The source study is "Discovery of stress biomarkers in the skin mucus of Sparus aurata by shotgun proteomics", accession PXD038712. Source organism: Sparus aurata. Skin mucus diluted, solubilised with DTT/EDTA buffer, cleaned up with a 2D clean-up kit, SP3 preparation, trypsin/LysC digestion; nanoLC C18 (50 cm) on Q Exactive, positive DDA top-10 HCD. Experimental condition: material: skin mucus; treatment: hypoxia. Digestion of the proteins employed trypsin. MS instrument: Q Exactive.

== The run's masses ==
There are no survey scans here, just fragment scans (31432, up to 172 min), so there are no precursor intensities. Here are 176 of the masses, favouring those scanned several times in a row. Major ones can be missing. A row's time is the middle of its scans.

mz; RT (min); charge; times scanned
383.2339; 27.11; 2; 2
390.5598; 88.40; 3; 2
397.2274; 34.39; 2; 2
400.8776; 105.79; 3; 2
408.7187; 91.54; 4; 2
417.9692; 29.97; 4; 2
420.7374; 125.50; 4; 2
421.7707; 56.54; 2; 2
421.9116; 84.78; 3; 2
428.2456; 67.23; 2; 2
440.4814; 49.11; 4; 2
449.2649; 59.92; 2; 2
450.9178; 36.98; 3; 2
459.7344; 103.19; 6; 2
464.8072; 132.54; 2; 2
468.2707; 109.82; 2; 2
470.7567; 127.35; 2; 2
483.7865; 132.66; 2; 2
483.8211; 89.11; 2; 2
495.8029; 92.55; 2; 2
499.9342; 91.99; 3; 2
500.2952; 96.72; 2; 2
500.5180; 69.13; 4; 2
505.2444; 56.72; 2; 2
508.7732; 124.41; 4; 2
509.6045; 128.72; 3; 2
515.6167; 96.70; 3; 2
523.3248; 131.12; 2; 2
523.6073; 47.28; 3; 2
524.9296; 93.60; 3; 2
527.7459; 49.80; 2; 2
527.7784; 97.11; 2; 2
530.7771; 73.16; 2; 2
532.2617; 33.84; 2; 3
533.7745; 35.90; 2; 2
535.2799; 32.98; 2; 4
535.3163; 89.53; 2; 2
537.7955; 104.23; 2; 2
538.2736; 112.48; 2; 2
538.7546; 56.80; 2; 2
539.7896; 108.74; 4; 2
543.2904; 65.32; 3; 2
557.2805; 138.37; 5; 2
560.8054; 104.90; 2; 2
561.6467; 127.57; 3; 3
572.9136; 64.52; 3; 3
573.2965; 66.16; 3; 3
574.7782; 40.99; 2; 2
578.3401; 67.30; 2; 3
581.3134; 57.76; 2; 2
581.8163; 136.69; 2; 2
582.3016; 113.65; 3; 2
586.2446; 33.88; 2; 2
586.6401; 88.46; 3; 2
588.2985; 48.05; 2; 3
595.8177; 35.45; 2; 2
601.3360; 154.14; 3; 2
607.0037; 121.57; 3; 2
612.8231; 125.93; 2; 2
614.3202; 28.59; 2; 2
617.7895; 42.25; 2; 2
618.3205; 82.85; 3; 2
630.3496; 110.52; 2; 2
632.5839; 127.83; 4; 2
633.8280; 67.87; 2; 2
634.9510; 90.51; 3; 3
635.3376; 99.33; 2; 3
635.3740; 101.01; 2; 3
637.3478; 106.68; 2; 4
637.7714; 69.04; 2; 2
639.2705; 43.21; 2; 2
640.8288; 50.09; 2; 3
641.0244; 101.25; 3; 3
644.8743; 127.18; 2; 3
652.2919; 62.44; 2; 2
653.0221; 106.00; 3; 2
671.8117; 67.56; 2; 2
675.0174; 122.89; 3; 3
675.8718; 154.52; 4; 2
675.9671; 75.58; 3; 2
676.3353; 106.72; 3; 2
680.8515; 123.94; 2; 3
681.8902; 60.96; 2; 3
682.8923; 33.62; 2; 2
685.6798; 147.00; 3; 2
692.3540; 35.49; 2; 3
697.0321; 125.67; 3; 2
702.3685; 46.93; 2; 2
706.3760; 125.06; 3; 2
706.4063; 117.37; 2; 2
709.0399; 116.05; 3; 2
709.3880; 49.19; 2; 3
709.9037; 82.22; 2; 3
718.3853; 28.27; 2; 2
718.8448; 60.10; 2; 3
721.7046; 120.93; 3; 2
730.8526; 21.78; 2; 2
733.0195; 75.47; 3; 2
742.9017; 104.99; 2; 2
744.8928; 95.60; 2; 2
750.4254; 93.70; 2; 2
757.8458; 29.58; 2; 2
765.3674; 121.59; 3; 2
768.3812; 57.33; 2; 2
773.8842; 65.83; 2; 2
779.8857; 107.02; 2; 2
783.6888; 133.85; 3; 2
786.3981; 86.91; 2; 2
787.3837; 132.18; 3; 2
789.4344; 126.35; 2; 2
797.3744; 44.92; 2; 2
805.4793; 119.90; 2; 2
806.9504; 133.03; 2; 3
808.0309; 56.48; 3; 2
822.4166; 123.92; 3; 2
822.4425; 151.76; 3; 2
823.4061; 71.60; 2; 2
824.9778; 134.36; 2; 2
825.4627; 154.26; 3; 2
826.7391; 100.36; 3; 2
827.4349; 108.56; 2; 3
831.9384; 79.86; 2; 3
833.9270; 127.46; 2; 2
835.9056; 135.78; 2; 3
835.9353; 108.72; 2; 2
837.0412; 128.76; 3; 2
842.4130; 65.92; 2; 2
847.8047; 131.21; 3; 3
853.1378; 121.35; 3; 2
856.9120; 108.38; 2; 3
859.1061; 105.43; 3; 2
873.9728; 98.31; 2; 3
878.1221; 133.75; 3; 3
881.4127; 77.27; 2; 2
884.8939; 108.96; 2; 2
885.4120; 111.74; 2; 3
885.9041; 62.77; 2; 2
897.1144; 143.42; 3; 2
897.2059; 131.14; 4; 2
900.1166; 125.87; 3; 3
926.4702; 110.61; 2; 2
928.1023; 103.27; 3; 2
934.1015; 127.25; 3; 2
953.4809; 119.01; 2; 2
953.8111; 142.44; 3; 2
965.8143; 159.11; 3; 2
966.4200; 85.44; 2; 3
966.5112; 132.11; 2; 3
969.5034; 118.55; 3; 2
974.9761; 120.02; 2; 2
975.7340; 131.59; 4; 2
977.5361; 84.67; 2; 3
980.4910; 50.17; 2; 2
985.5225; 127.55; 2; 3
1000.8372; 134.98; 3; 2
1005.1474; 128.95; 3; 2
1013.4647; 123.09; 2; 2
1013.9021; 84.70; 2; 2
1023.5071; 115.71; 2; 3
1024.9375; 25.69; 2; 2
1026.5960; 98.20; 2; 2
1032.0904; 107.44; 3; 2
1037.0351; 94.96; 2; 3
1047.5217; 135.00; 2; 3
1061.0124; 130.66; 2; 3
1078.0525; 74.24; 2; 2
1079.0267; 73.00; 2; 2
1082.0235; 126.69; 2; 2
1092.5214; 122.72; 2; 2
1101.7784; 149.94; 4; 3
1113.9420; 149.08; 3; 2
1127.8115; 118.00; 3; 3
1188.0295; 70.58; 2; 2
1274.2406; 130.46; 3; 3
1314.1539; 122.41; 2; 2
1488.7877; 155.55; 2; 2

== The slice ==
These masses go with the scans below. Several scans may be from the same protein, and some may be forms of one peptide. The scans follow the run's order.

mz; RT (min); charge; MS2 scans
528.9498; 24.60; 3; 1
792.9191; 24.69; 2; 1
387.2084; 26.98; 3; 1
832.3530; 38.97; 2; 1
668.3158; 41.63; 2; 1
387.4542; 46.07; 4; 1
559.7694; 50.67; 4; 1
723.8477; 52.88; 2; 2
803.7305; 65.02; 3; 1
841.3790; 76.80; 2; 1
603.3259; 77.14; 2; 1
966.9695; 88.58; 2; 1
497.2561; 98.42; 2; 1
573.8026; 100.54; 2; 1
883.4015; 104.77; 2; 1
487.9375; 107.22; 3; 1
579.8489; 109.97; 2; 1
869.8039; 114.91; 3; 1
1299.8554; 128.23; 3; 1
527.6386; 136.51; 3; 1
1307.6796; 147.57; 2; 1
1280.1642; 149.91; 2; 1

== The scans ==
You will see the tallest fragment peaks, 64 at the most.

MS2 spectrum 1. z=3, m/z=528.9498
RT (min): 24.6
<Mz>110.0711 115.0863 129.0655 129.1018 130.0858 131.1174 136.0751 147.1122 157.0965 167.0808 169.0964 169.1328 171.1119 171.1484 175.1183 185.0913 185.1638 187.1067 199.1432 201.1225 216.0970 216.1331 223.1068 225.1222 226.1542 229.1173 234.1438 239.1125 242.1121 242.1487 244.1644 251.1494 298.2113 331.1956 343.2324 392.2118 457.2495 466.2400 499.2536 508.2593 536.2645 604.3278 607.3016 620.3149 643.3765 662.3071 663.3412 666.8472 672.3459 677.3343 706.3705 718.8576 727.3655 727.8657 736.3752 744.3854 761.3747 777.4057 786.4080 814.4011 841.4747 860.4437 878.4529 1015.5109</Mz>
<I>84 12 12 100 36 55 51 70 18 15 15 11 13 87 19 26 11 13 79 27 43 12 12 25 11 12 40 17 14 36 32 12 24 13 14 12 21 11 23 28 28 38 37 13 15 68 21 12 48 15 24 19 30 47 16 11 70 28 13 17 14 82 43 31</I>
Candidates:
1) IQSQIHTAVAGSSASK (confidence 0.99)
From: Interferon regulatory factor 2 binding protein 1 (irf2bp1, A0A671VB15)
Peak labels:
ion	m/z
imm. H	110.07
int AG	129.07
y1-H2O	129.10
y1-NH3	130.09
y1	147.11
int AV	171.11
int QS	216.10
y2-H2O	216.13
b2-NH3	225.12
y2	234.14
int HT	239.11
b2	242.15
int IH	251.15
y4	392.21
int SQIH	466.24
y11-H2O^2+	499.25
y11^2+	508.26
y6	536.26
y7	607.30
y13-NH3^2+	620.31
y14-H2O^2+	663.34
y14^2+	672.35
y8	706.37
y15-H2O^2+	727.37
y15-NH3^2+	727.87
y15^2+	736.38
y9	777.41
y10-H2O	860.44
y10	878.45
y11	1015.51

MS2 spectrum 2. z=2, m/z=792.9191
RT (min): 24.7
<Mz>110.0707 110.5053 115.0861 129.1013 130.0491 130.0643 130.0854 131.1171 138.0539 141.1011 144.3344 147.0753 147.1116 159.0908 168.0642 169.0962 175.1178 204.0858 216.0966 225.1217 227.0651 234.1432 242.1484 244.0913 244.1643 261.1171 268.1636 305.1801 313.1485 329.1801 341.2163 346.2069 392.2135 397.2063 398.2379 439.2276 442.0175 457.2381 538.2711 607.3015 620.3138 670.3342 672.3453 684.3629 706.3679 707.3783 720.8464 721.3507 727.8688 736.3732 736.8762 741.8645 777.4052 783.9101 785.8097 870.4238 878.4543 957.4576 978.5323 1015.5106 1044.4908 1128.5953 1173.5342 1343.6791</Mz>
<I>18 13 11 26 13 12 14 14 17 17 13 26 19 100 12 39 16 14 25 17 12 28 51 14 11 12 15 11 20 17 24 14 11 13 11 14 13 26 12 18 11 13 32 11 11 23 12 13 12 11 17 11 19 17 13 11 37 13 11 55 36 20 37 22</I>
The same neutral mass as scan 1, at another charge and at about the same time. The peaks in common include that scan's y4, y7, y8, y9, y10, y11, y14^2+ and y15^2+.
Candidates:
1) IQSQIHTAVAGSSASK (confidence 0.99)
From: Interferon regulatory factor 2 binding protein 1 (irf2bp1, A0A671VB15)
Peak labels:
ion	m/z
imm. H	110.07
y1-H2O	129.10
y1-NH3	130.09
y1	147.11
int QS	216.10
b2-NH3	225.12
y2	234.14
b2	242.15
y3	305.18
b3	329.18
y4	392.21
b4-H2O	439.23
b4	457.24
y7	607.30
y13-NH3^2+	620.31
y14^2+	672.35
y8	706.37
b6	707.38
y15^2+	736.37
y15^2+ M+1	736.88
y9	777.41
prec-H2O^2+	783.91
y10	878.45
b9	978.53
y11	1015.51
y12	1128.60
y14	1343.68

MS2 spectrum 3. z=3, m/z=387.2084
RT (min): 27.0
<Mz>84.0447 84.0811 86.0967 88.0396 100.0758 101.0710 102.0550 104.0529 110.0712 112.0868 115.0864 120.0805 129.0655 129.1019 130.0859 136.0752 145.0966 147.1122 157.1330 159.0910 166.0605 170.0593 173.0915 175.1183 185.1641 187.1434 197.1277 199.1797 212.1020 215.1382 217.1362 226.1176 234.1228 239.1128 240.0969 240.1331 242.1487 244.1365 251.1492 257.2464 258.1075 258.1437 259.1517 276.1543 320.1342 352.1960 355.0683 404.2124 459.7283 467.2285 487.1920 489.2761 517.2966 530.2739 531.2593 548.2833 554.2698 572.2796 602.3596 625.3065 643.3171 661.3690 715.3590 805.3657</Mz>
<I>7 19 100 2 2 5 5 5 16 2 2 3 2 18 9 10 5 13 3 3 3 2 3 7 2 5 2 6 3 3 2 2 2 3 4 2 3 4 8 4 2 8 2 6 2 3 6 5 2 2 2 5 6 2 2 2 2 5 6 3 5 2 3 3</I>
Candidates:
1) IHTYGAIQEK (confidence 0.99)
From: Very long-chain specific acyl-CoA dehydrogenase, mitochondrial (ACADVL, A0A671WET0)
Peak labels:
ion	m/z
imm. E-H2O	84.04
imm. K-NH3	84.08
imm. L/I	86.10
imm. Q	101.07
imm. E	102.06
imm. H	110.07
int GA	129.07
y1-H2O	129.10
y1-NH3	130.09
imm. Y	136.08
y1	147.11
int HT	239.11
int QE-H2O	240.10
int IQ	242.15
b2	251.15
int QE	258.11
y2-H2O	258.14
y4^2+	259.15
y2	276.15
b3	352.20
y3	404.21
y4	517.30
b5-H2O	554.27
b5	572.28
b6-H2O	625.31
b6	643.32

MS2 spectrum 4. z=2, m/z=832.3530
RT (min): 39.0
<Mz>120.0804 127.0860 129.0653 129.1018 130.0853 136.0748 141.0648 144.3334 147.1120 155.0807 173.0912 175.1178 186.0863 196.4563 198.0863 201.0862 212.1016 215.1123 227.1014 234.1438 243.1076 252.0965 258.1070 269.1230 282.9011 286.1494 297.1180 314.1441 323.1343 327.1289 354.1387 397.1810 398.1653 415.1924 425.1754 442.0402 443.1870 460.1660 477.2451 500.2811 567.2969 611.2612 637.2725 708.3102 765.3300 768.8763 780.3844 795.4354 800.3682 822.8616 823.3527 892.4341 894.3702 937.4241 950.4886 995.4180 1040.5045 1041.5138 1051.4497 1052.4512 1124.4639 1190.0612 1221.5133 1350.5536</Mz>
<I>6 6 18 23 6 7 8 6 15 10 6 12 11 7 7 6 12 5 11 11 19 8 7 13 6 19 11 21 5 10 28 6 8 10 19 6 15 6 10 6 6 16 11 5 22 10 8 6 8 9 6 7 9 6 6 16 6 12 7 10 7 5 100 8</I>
Candidates:
1) GGAGAEPETEGAC(+57.02)GWSK (confidence 0.99)
From: Protein deacetylase HDAC6 (hdac6, A0A671XG12)
Peak labels:
ion	m/z
int GA	129.07
y1-H2O	129.10
y1-NH3	130.09
y1	147.11
int AE-CO	173.09
b3	186.09
int AE	201.09
a4	215.11
int EP	227.10
y2	234.14
b4	243.11
int GAE	258.11
a5	286.15
b5	314.14
a6	415.19
b6-H2O	425.18
b6	443.19
y4	477.25
y11^2+	611.26
y5	637.27
y6	708.31
y7	765.33
prec-H2O^2+	823.35
y8	894.37
y9	995.42
y10	1124.46
y11	1221.51
y12	1350.55

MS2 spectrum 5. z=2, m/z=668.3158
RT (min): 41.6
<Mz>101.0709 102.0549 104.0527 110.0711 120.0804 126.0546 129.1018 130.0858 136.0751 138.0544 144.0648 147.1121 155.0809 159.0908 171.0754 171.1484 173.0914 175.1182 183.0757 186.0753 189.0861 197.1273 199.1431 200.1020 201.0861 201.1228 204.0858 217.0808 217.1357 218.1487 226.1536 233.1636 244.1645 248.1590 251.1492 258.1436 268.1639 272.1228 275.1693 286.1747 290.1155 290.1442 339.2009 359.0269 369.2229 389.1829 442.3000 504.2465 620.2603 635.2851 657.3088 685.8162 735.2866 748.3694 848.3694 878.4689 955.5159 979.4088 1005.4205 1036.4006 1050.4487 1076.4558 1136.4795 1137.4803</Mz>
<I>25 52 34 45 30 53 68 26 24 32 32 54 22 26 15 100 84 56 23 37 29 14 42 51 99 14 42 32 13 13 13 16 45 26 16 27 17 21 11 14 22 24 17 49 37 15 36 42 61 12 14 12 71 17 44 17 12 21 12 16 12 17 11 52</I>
Candidates:
1) VVSAMINSEDDR (confidence 0.99)
From: protein-glutamine gamma-glutamyltransferase (tgm5l, A0A671WSA8)
Peak labels:
ion	m/z
imm. E	102.05
imm. M	104.05
a2	171.15
y1	175.12
b2	199.14
int VSA	258.14
b3-H2O	268.16
b3	286.17
int SAM	290.12
y2	290.14
b4-H2O	339.20
int VSAM	389.18
y6	735.29
y7	848.37
y8	979.41
y9	1050.45
y10	1137.48

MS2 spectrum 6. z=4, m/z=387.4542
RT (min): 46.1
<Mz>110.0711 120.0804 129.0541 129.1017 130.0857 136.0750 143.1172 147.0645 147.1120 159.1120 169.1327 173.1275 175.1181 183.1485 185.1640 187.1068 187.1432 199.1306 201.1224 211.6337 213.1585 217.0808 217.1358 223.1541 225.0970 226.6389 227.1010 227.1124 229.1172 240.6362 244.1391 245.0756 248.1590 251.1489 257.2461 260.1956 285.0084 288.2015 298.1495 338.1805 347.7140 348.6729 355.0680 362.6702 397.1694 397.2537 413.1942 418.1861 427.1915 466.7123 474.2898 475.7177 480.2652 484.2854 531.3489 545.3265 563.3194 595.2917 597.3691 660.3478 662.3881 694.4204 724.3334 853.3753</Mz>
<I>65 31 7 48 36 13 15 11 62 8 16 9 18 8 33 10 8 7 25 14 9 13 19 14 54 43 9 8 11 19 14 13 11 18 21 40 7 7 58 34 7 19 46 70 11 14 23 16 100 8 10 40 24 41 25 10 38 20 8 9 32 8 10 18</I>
Candidates:
1) SRVHDEEPLSHLK (confidence 0.99)
From: Calumenin a (CALU, A0A671UDV4)
Peak labels:
ion	m/z
imm. H	110.07
y1-H2O	129.10
y1-NH3	130.09
y1	147.11
int LS-CO	173.13
y3^2+	199.13
int LS	201.12
int DE-CO	217.08
int HL-CO	223.15
int SH	225.10
int EP	227.10
b2-NH3	227.11
b4^2+	240.64
b2	244.14
int DE	245.08
int HL	251.15
y2	260.20
b5^2+	298.15
int LSH	338.18
y6^2+	347.71
b6^2+	362.67
y3	397.25
b7-H2O^2+	418.19
b7^2+	427.19
b8-H2O^2+	466.71
b8^2+	475.72
b4	480.27
y4	484.29
b5	595.29
y5	597.37
y6	694.42
b6	724.33
b7	853.38

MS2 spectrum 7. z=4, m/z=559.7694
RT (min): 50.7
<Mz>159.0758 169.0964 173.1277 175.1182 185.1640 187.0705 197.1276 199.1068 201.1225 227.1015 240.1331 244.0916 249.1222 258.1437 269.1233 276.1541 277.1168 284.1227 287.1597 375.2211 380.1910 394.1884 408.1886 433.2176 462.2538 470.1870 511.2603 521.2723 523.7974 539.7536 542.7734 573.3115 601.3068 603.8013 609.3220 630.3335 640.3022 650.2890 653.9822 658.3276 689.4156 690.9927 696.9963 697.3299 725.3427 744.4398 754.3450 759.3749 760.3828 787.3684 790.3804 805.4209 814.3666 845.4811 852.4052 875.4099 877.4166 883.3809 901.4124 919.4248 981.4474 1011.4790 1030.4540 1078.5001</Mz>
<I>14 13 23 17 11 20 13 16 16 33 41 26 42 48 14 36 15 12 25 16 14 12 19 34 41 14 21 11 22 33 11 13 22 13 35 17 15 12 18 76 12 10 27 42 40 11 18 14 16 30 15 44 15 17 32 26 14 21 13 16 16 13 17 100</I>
Candidates:
1) FERPAGEGGEKPEGGEFSVEK (confidence 0.99)
From: SERPINE1 mRNA binding protein 1a (SERBP1, A0A671W122)
Peak labels:
ion	m/z
int GE-CO	159.08
int PA	169.10
int GE	187.07
int PE-CO	199.11
int PE	227.10
int GEG	244.09
a2	249.12
y2-H2O	258.14
y2	276.15
b2	277.12
int PEG	284.12
y3	375.22
b7^2+	394.19
b3	433.22
y4	462.25
int PEGGE	470.19
y10^2+	539.75
a5	573.31
b5	601.31
y11^2+	603.80
y5	609.32
a6	630.33
y19^3+	653.98
b6	658.33
y20^3+	697.00
y20^3+ M+1	697.33
y14^2+	725.34
a7	759.37
b7	787.37
b16^2+	814.37
y8	852.41
b9	901.41
y9	981.45
b10	1030.45
y10	1078.50

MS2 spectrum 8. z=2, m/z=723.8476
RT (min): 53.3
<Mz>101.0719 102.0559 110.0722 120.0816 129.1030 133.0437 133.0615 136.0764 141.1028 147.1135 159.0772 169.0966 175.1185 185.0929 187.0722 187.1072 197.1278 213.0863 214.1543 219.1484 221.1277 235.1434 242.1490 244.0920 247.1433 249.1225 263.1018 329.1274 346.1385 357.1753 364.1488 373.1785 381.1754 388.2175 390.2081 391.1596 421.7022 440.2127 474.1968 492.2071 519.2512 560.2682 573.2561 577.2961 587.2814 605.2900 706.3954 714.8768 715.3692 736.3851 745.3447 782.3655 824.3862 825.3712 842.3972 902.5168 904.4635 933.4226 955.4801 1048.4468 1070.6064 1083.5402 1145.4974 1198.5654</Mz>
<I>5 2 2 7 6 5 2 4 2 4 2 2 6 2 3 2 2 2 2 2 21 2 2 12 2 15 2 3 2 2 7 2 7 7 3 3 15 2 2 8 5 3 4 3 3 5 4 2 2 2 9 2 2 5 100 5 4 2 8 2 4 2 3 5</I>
Candidates:
1) TFDQLPPEESQR (confidence 0.99)
From: Calumenin a (CALU, A0A671UDV4)
Peak labels:
ion	m/z
imm. Q	101.07
imm. E	102.06
imm. F	120.08
y1	175.12
int QL-CO	214.15
a2	221.13
int QL	242.15
int DQ	244.09
b2	249.12
int FD	263.10
b3-H2O	346.14
int DQL	357.18
b3	364.15
y6^2+	373.18
y3	390.21
int FDQ	391.16
y7^2+	421.70
b4-H2O	474.20
b4	492.21
y4	519.25
a5	577.30
b5-H2O	587.28
b5	605.29
y6	745.34
b7-NH3	782.37
y7-H2O	824.39
y7-NH3	825.37
y7	842.40
y8	955.48
y9	1083.54
y10	1198.57

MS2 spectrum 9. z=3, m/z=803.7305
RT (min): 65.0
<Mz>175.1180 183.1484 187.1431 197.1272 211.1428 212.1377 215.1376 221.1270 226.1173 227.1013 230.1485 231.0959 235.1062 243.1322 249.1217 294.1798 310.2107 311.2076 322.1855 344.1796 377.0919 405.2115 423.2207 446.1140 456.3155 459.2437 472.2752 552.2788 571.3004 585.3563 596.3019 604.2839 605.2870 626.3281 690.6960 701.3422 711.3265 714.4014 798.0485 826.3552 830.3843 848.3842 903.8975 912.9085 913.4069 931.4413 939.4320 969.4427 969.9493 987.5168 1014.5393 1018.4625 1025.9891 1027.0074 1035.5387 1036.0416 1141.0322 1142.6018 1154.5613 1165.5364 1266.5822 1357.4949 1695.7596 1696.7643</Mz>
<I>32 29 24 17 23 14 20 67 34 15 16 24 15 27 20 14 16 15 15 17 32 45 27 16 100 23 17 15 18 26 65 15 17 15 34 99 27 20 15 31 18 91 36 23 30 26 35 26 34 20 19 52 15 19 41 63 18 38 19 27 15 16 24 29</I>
Candidates:
1) KTELIEPEADESKLDDHHFR (confidence 0.99)
From: SERPINE1 mRNA binding protein 1a (SERBP1, A0A671W122)
Peak labels:
ion	m/z
y1	175.12
b2-H2O	212.14
b2	230.15
y2	322.19
int TEL	344.18
y3	459.24
b4	472.28
b5	585.36
y4	596.30
y5	711.33
b6	714.40
prec-NH3^3+	798.05
y6	826.36
y14^2+	848.38
y15-H2O^2+	903.90
y15^2+	912.91
y15^2+ M+1	913.41
y7	939.43
y16^2+	969.44
y16^2+ M+1	969.95
y17^2+	1025.99
y19^2+	1141.03
y9	1154.56
y10-NH3	1266.58
y14	1695.76
y14 M+1	1696.76

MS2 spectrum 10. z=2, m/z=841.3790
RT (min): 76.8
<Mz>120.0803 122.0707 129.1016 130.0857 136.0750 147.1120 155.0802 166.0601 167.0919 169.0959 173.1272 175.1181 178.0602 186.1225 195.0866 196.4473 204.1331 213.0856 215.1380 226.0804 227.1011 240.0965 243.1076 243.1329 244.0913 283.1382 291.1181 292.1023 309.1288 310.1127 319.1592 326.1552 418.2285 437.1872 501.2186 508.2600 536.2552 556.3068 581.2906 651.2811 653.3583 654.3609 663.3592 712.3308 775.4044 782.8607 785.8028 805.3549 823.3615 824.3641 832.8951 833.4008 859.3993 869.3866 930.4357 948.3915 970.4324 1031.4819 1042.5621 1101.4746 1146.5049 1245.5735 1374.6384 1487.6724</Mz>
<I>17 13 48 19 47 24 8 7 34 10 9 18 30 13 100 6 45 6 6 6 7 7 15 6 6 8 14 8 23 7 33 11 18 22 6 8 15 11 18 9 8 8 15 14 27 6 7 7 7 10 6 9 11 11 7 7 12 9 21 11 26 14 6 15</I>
Candidates:
1) GHNQVDTAFMYVDGK (confidence 0.90)
From: Aldo-keto reductase family 7, member A3 (aflatoxin aldehyde reductase) (AKR7L, A0A671VY32)
Peak labels:
ion	m/z
imm. F	120.08
y1-H2O	129.10
y1-NH3	130.09
imm. Y	136.08
y1	147.11
a2	167.09
y2-H2O	186.12
b2	195.09
y2	204.13
int NQ	243.11
b3-H2O	291.12
b3-NH3	292.10
b3	309.13
y3	319.16
y4	418.23
b4	437.19
a5	508.26
b5	536.26
y5	581.29
b6	651.28
y6	712.33
b8-H2O	805.35
b8	823.36
y7	859.40
y8	930.44
b9	970.43
y9	1031.48
b10	1101.47
y10	1146.50
y11	1245.57
y13	1487.67

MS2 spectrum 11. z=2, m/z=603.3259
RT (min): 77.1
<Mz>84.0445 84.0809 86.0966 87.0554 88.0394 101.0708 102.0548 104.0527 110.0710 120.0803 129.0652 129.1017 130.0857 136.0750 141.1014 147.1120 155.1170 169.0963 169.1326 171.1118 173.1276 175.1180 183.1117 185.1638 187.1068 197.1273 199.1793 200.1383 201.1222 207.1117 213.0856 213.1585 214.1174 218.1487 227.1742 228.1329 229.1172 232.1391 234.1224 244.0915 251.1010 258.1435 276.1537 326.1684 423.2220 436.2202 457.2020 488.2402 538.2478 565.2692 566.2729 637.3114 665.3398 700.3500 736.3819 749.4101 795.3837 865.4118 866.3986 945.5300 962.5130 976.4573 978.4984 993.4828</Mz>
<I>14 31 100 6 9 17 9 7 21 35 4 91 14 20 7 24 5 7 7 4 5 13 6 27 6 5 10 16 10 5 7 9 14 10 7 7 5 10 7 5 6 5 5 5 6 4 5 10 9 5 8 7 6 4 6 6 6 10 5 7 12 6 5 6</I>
Candidates:
1) LVQEVVDFEK (confidence 0.99)
From: Protein HTATIP2 (HTATIP2, A0A671VLP6)
Peak labels:
ion	m/z
imm. E-H2O	84.04
imm. K-NH3	84.08
imm. L/I	86.10
imm. D	88.04
imm. Q	101.07
imm. E	102.05
imm. F	120.08
y1-H2O	129.10
y1-NH3	130.09
y1	147.11
a2	185.16
b2	213.16
y2-H2O	258.14
y2	276.15
y3	423.22
y8-H2O^2+	488.24
y4	538.25
y5	637.31
y6	736.38
y8-NH3	976.46
y8	993.48

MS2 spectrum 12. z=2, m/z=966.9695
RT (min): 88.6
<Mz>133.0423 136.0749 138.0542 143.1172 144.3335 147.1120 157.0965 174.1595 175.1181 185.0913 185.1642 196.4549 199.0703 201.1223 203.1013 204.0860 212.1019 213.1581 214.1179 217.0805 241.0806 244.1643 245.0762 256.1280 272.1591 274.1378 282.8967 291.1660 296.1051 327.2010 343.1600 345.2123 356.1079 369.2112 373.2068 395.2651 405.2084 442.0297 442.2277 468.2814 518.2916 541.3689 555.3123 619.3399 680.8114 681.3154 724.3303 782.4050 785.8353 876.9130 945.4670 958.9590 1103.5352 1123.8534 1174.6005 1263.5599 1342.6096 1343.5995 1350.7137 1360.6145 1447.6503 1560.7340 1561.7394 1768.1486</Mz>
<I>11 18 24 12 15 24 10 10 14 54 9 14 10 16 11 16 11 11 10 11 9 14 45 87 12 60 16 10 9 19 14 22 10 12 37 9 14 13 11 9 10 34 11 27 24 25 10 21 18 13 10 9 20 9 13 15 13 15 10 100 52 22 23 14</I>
Candidates:
1) TTAVLSPC(+57.02)GTYYTLNGSK (confidence 0.99)
From: Very long-chain specific acyl-CoA dehydrogenase, mitochondrial (ACADVL, A0A671WET0)
Peak labels:
ion	m/z
imm. C(cam)	133.04
imm. Y	136.07
y1	147.11
b2-H2O	185.09
int VL-CO	185.16
int LS	201.12
b2	203.10
int VL	213.16
b3-H2O	256.13
int TAV	272.16
b3	274.14
y3	291.17
a4	345.21
b4	373.21
y4	405.21
b5-H2O	468.28
y5	518.29
b6-H2O	555.31
y6	619.34
y12^2+	680.81
y12^2+ M+1	681.32
y13^2+	724.33
y7	782.41
y8	945.47
y10	1103.54
y11	1263.56
y12-H2O	1342.61
y12-NH3	1343.60
y12	1360.61
y13	1447.65
y14	1560.73
y14 M+1	1561.74

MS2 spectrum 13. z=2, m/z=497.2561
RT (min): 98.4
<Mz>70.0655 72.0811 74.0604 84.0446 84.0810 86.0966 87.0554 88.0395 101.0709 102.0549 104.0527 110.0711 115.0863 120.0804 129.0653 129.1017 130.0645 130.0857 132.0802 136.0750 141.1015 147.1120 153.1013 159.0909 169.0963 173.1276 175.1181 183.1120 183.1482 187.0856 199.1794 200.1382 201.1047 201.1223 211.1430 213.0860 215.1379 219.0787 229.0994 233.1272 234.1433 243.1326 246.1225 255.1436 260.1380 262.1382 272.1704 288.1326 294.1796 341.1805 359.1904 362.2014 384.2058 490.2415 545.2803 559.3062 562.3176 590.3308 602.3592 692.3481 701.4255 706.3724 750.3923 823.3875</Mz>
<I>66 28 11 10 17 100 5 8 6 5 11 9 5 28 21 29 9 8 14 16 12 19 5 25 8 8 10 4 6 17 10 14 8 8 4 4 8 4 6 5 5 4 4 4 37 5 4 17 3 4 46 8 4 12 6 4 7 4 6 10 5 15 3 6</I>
Candidates:
1) TWFSIPDK (confidence 0.99)
From: dihydrofolate reductase (dhfr, A0A671WW02)
Peak labels:
ion	m/z
imm. P	70.07
a1	74.06
imm. K-NH3	84.08
imm. L/I	86.10
imm. D	88.04
imm. F	120.08
y1-H2O	129.10
y1-NH3	130.09
y1	147.11
imm. W	159.09
int SI-CO	173.13
int SI-H2O	183.11
int IP-CO	183.15
int SI	201.12
int IP	211.14
int PD	213.09
a2	260.14
y2	262.14
b2	288.13
y3-H2O	341.18
y3	359.19
y5	559.31
y6	706.37

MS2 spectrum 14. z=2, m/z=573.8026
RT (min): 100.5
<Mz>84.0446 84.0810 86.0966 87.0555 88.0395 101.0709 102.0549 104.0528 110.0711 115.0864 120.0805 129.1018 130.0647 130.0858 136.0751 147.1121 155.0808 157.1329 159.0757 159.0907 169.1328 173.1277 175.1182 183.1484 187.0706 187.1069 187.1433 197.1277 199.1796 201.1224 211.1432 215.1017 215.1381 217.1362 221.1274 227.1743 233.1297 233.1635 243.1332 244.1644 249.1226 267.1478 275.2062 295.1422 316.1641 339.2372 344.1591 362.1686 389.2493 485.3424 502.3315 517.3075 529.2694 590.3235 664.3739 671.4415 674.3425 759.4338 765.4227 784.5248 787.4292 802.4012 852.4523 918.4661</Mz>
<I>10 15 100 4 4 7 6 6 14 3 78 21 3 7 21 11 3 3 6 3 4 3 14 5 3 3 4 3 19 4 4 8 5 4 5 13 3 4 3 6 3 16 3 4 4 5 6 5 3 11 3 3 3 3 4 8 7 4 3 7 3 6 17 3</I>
Candidates:
1) FFSTFTQLR (confidence 0.99)
From: Leucine rich repeat containing 20 (LRRC20, A0A671XYZ0)
Peak labels:
ion	m/z
imm. Q-NH3	84.04
imm. L/I	86.10
imm. Q	101.07
imm. F	120.08
y1	175.12
int TF-CO	221.13
int TF	249.12
a2	267.15
b2	295.14
y4	517.31
y5	664.37
y6	765.42
y7	852.45

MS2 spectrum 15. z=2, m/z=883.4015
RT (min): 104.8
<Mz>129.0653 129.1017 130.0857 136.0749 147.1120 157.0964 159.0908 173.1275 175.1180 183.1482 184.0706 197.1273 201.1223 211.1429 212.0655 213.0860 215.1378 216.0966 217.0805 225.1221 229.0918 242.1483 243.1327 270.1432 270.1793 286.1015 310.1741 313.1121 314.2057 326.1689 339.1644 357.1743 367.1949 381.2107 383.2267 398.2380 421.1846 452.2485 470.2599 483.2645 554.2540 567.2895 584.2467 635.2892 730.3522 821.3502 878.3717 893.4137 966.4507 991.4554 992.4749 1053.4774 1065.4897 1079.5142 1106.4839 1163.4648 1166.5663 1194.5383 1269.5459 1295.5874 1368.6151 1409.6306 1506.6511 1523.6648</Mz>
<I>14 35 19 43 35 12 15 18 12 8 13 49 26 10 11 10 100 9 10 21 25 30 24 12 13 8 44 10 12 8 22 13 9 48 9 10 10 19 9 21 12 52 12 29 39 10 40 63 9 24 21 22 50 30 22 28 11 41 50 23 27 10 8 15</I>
Candidates:
1) EINNTDSVYYWAYK (confidence 0.90)
From: deoxyhypusine synthase (DHPS, A0A671WRX9)
Peak labels:
ion	m/z
y1-H2O	129.10
y1-NH3	130.09
imm. Y	136.07
y1	147.11
imm. W	159.09
a2	215.14
int NT	216.10
int TD	217.08
b2-H2O	225.12
int NN	229.09
b2	243.13
y2	310.17
b3-H2O	339.16
b3	357.17
y3	381.21
int YWA	421.18
b5-H2O	554.25
y4	567.29
int YYWA	584.25
y5	730.35
y6	893.41
y7	992.47
y8	1079.51
y9	1194.54
y10	1295.59
y11	1409.63
y12-NH3	1506.65
y12	1523.66

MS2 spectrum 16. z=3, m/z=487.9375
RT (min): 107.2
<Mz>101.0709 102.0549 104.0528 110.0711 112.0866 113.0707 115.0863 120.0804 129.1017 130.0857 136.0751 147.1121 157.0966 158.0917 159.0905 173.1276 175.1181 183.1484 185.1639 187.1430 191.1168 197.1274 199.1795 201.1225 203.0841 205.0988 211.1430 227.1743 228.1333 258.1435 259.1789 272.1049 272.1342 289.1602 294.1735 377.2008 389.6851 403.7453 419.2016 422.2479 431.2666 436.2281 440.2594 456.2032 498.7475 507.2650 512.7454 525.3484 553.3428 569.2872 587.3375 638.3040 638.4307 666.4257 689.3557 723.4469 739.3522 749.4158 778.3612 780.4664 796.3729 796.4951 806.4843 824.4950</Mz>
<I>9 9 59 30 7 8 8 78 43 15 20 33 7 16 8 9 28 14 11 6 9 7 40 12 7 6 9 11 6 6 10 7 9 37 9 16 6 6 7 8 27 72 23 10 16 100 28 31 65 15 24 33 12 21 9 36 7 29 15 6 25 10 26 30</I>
Candidates:
1) RPVSILGTMAFGGR (confidence 0.99)
From: Aldo-keto reductase family 7, member A3 (aflatoxin aldehyde reductase) (AKR7L, A0A671VY32)
Peak labels:
ion	m/z
imm. M	104.05
imm. R-NH3	112.09
imm. F	120.08
y1-NH3	158.09
int SI-CO	173.13
y1	175.12
int PV	197.13
int IL-CO	199.18
int SI	201.12
int MA	203.08
int IL	227.17
y3-NH3	272.13
y3	289.16
y8-H2O^2+	389.69
b8-H2O^2+	403.75
y4-NH3	419.20
b4-H2O	422.25
y4	436.23
b4	440.26
y5	507.27
a5	525.35
b5	553.34
y6	638.30
a6	638.43
b6	666.43
b7	723.45
y7	739.35
y8-H2O	778.36
y8	796.37
a8	796.50
b8-H2O	806.48
b8	824.50

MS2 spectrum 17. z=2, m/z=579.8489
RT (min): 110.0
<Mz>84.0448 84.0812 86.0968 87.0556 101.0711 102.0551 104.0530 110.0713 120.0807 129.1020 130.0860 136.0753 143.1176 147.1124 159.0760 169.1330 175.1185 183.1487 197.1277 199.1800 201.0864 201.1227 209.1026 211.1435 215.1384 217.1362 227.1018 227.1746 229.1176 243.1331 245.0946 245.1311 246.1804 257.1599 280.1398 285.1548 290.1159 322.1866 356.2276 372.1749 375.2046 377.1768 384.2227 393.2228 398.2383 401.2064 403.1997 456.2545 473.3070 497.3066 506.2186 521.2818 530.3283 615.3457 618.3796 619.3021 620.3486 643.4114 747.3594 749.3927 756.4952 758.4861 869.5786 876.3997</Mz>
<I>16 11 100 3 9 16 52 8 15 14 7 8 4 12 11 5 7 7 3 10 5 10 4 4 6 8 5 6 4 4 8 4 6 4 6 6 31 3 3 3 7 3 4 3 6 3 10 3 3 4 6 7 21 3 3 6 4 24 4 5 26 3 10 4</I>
Candidates:
1) TGMIILGGGLVK (confidence 0.99)
From: deoxyhypusine synthase (DHPS, A0A671WRX9)
Peak labels:
ion	m/z
imm. K-NH3	84.08
imm. L/I	86.10
imm. M	104.05
y1-H2O	129.10
y1-NH3	130.09
y1	147.11
b2	159.08
int II-CO	199.18
int MI-CO	217.14
int II	227.17
int MI	245.13
y2	246.18
int LGGG	285.15
b3	290.12
a4	375.20
b4	403.20
y5	473.31
y6	530.33
y7	643.41
y8	756.50
y9	869.58

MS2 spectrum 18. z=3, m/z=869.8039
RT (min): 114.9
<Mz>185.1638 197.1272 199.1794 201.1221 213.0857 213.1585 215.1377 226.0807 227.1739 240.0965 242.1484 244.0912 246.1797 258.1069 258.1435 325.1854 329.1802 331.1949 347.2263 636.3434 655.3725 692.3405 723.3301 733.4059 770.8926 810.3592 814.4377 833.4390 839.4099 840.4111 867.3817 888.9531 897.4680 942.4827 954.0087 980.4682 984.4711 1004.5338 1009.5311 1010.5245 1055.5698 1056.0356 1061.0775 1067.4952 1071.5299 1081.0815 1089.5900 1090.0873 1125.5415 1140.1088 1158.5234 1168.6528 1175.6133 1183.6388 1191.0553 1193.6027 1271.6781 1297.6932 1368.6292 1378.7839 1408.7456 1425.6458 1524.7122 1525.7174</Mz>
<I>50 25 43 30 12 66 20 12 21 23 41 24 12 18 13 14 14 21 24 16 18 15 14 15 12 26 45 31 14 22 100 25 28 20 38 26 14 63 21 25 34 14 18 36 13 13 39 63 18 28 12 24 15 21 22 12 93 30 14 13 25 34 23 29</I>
Candidates:
1) AGLSTGLTLQGTVHPELAQSGELTVK (confidence 0.99)
From: Very long-chain specific acyl-CoA dehydrogenase, mitochondrial (ACADVL, A0A671WET0)
Peak labels:
ion	m/z
b3	242.15
y2	246.18
int GLS	258.14
b4	329.18
y3	347.23
y12^2+	636.34
y7	733.41
y16^2+	833.44
y17-NH3^2+	888.95
y17^2+	897.47
y18^2+	954.01
y19^2+	1004.53
y20^2+	1061.08
y21-NH3^2+	1081.08
y21^2+	1089.59
y21^2+ M+1	1090.09
y22^2+	1140.11
y12	1271.68
y13	1408.75
Another precursor seems to contribute: LIDEVDRTLLENESLGSSC(+57.02)ESLK, charge 3, m/z 869.77; its peaks: b2 227.17, y6 723.33, y7 810.36, y8 867.38, b8 942.48, y9 980.47, b9 1055.57, y10 1067.50, b10 1168.65, b11 1297.69

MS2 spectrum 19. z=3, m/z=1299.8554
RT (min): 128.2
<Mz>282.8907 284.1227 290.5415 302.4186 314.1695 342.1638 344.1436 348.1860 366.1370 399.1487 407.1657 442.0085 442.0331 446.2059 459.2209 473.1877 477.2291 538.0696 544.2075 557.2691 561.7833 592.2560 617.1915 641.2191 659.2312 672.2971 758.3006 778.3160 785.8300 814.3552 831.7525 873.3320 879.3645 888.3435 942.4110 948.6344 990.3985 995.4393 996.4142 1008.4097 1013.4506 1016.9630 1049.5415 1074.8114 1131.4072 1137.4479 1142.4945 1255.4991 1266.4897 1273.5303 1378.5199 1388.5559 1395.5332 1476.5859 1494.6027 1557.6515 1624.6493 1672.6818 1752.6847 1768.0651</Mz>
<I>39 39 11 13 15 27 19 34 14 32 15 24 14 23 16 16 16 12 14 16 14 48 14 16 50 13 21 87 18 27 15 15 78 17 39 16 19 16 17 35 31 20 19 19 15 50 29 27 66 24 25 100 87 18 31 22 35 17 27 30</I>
Candidates:
1) (+42.01)-ADIDNKDQAEMDPADMEDVEEVEEEETGEDENSK (confidence 0.99)
From: Nucleosome assembly protein 1-like 1 (NAP1L1, A0A671YLZ0)
Peak labels:
ion	m/z
int DPA	284.12
a3	314.17
b3	342.16
int DID	344.14
y3	348.19
int DPAD	399.15
y4-H2O	459.22
int EDVE	473.19
y4	477.23
int PADME	544.21
y5	592.26
int PADMED	659.23
y7	778.32
b7	814.36
y8	879.36
b8	942.41
y9-H2O	990.40
b9-H2O	995.44
b9-NH3	996.41
y9	1008.41
b9	1013.45
y10	1137.45
b10	1142.49
y22^2+	1255.50
y11	1266.49
b11	1273.53
y24^2+	1378.52
b12	1388.56
y12	1395.53
y13-H2O	1476.59
y13	1494.60
y15	1752.68

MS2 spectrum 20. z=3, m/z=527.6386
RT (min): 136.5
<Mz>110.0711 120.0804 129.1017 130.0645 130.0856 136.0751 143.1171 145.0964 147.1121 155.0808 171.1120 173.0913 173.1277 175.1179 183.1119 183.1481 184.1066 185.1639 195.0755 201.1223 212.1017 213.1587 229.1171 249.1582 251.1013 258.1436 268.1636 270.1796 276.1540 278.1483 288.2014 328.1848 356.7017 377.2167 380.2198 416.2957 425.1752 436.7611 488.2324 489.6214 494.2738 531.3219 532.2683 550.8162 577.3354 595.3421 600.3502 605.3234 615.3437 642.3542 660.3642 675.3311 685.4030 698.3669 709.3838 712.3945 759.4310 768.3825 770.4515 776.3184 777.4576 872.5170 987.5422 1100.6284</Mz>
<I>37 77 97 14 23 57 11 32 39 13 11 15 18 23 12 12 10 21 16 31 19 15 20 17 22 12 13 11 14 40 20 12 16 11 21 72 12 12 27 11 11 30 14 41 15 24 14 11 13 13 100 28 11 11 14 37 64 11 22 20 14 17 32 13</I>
Candidates:
1) NPGLVLDIVEDIRK (confidence 0.99)
From: deoxyhypusine synthase (DHPS, A0A671WRX9)
Peak labels:
ion	m/z
y1-H2O	129.10
y1-NH3	130.09
y1	147.11
a2	184.11
b2-NH3	195.08
b2	212.10
int PGL	268.16
int GLV	270.18
int VLD	328.18
y6^2+	380.22
y3	416.30
y7^2+	436.76
y13^3+	489.62
y8^2+	494.27
y4	531.32
y9^2+	550.82
b6-NH3	577.34
int PGLVLD	595.34
y10^2+	600.35
y5-H2O	642.35
y5	660.36
y12^2+	685.40
b7	709.38
y6	759.43
y7	872.52
y8	987.54
y9	1100.63

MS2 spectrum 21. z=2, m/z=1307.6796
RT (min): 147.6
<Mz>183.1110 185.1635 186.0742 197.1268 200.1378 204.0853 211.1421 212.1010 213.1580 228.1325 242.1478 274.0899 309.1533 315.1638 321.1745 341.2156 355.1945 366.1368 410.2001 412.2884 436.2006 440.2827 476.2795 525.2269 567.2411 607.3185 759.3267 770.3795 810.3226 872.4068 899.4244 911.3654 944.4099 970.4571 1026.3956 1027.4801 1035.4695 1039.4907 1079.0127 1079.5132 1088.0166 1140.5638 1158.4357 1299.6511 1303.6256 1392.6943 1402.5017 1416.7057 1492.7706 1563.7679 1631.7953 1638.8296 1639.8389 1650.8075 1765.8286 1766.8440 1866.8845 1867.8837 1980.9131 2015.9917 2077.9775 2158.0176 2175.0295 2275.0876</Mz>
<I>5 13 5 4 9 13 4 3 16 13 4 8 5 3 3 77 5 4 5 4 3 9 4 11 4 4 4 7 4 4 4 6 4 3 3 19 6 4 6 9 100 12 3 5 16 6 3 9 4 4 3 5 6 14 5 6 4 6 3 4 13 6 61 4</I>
Candidates:
1) EILDKYDVFVGSQVTDFGEALLR (confidence 0.60)
2) anything else (confidence 0.40)
From: Calumenin a (CALU, A0A671UDV4), if the peptide is right
Peak labels:
ion	m/z
b17-NH3^2+	970.46
y13	1392.69
y15	1638.83
y15 M+1	1639.84
y18	2015.99

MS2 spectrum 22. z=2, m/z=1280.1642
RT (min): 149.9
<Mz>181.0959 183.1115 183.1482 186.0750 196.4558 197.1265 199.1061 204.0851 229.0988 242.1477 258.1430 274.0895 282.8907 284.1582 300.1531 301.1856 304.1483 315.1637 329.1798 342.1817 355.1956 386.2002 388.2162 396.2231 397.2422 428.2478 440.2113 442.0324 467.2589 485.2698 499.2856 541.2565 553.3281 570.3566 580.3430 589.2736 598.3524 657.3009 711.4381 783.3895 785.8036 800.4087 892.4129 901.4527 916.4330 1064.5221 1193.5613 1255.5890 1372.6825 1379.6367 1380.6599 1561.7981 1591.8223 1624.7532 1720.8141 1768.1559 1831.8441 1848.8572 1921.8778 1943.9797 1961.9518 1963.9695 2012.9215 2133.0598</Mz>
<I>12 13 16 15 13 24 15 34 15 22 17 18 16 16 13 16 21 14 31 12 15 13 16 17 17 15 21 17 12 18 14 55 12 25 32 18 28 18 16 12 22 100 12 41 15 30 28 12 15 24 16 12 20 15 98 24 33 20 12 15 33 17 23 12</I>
Candidates:
1) ASGLVGLIQPMLWEYTPNLDVDK (confidence 0.99)
From: beta-N-acetylhexosaminidase (HEXD, A0A671XI02)
Peak labels:
ion	m/z
int TP-H2O	181.10
int TP	199.11
int PM	229.10
int IQ	242.15
int SGL	258.14
a4	301.19
b4	329.18
int PML	342.18
b5	428.25
int PNLD	440.21
b6-H2O	467.26
b6	485.27
a7	570.36
b7-H2O	580.34
b7	598.35
int PMLWE	657.30
b8	711.44
y7-NH3	783.39
y7	800.41
y8	901.45
y15-NH3^2+	916.43
y9	1064.52
y10	1193.56
y11	1379.64
y14	1720.81
y15-NH3	1831.84
y15	1848.86
y16	1961.95

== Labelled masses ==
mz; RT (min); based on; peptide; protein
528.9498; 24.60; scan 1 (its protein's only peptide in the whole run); IQSQIHTAVAGSSASK; irf2bp1 (rests on one peptide)
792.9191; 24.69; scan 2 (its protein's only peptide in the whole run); IQSQIHTAVAGSSASK; irf2bp1 (rests on one peptide)
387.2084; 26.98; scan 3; IHTYGAIQEK; ACADVL
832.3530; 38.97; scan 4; GGAGAEPETEGAC(+57.02)GWSK; hdac6
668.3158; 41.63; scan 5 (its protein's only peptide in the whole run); VVSAMINSEDDR; tgm5l (rests on one peptide)
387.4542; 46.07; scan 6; SRVHDEEPLSHLK; CALU
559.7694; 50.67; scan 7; FERPAGEGGEKPEGGEFSVEK; SERBP1
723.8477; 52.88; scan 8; TFDQLPPEESQR; CALU
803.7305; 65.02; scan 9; KTELIEPEADESKLDDHHFR; SERBP1
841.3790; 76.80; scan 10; GHNQVDTAFMYVDGK; AKR7L
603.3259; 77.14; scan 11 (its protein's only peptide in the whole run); LVQEVVDFEK; HTATIP2 (rests on one peptide)
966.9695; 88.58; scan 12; TTAVLSPC(+57.02)GTYYTLNGSK; ACADVL
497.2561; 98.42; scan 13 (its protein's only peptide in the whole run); TWFSIPDK; dhfr (rests on one peptide)
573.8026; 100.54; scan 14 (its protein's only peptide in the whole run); FFSTFTQLR; LRRC20 (rests on one peptide)
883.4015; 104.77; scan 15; EINNTDSVYYWAYK; DHPS
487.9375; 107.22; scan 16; RPVSILGTMAFGGR; AKR7L
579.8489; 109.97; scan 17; TGMIILGGGLVK; DHPS
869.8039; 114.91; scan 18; AGLSTGLTLQGTVHPELAQSGELTVK; ACADVL
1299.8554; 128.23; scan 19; (+42.01)-ADIDNKDQAEMDPADMEDVEEVEEEETGEDENSK; NAP1L1
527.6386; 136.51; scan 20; NPGLVLDIVEDIRK; DHPS
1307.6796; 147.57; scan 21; EILDKYDVFVGSQVTDFGEALLR (uncertain); CALU, if the peptide is right
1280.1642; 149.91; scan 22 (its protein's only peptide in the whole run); ASGLVGLIQPMLWEYTPNLDVDK; HEXD (rests on one peptide)

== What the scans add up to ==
- Scans 3, 12 and 18: 3 peptides of Very long-chain specific acyl-CoA dehydrogenase, mitochondrial (ACADVL, A0A671WET0). These scans cover residues 234-251, 377-386 and 518-543 of its 659 residues.
- Scans 6 and 8: 2 peptides of Calumenin a (CALU, A0A671UDV4). These scans cover residues 26-38 and 60-71 of its 315 residues. Scan 21 may belong here too.
- Scans 7 and 9: 2 peptides of SERPINE1 mRNA binding protein 1a (SERBP1, A0A671W122). These scans cover residues 127-147 and 303-322 of its 406 residues.
- Scans 10 and 16: 2 peptides of Aldo-keto reductase family 7, member A3 (aflatoxin aldehyde reductase) (AKR7L, A0A671VY32). These scans cover residues 41-54 and 71-85 of its 358 residues.
- Scans 15, 17 and 20: 3 peptides of deoxyhypusine synthase (DHPS, A0A671WRX9). These scans cover residues 209-222, 248-261 and 272-283 of its 388 residues.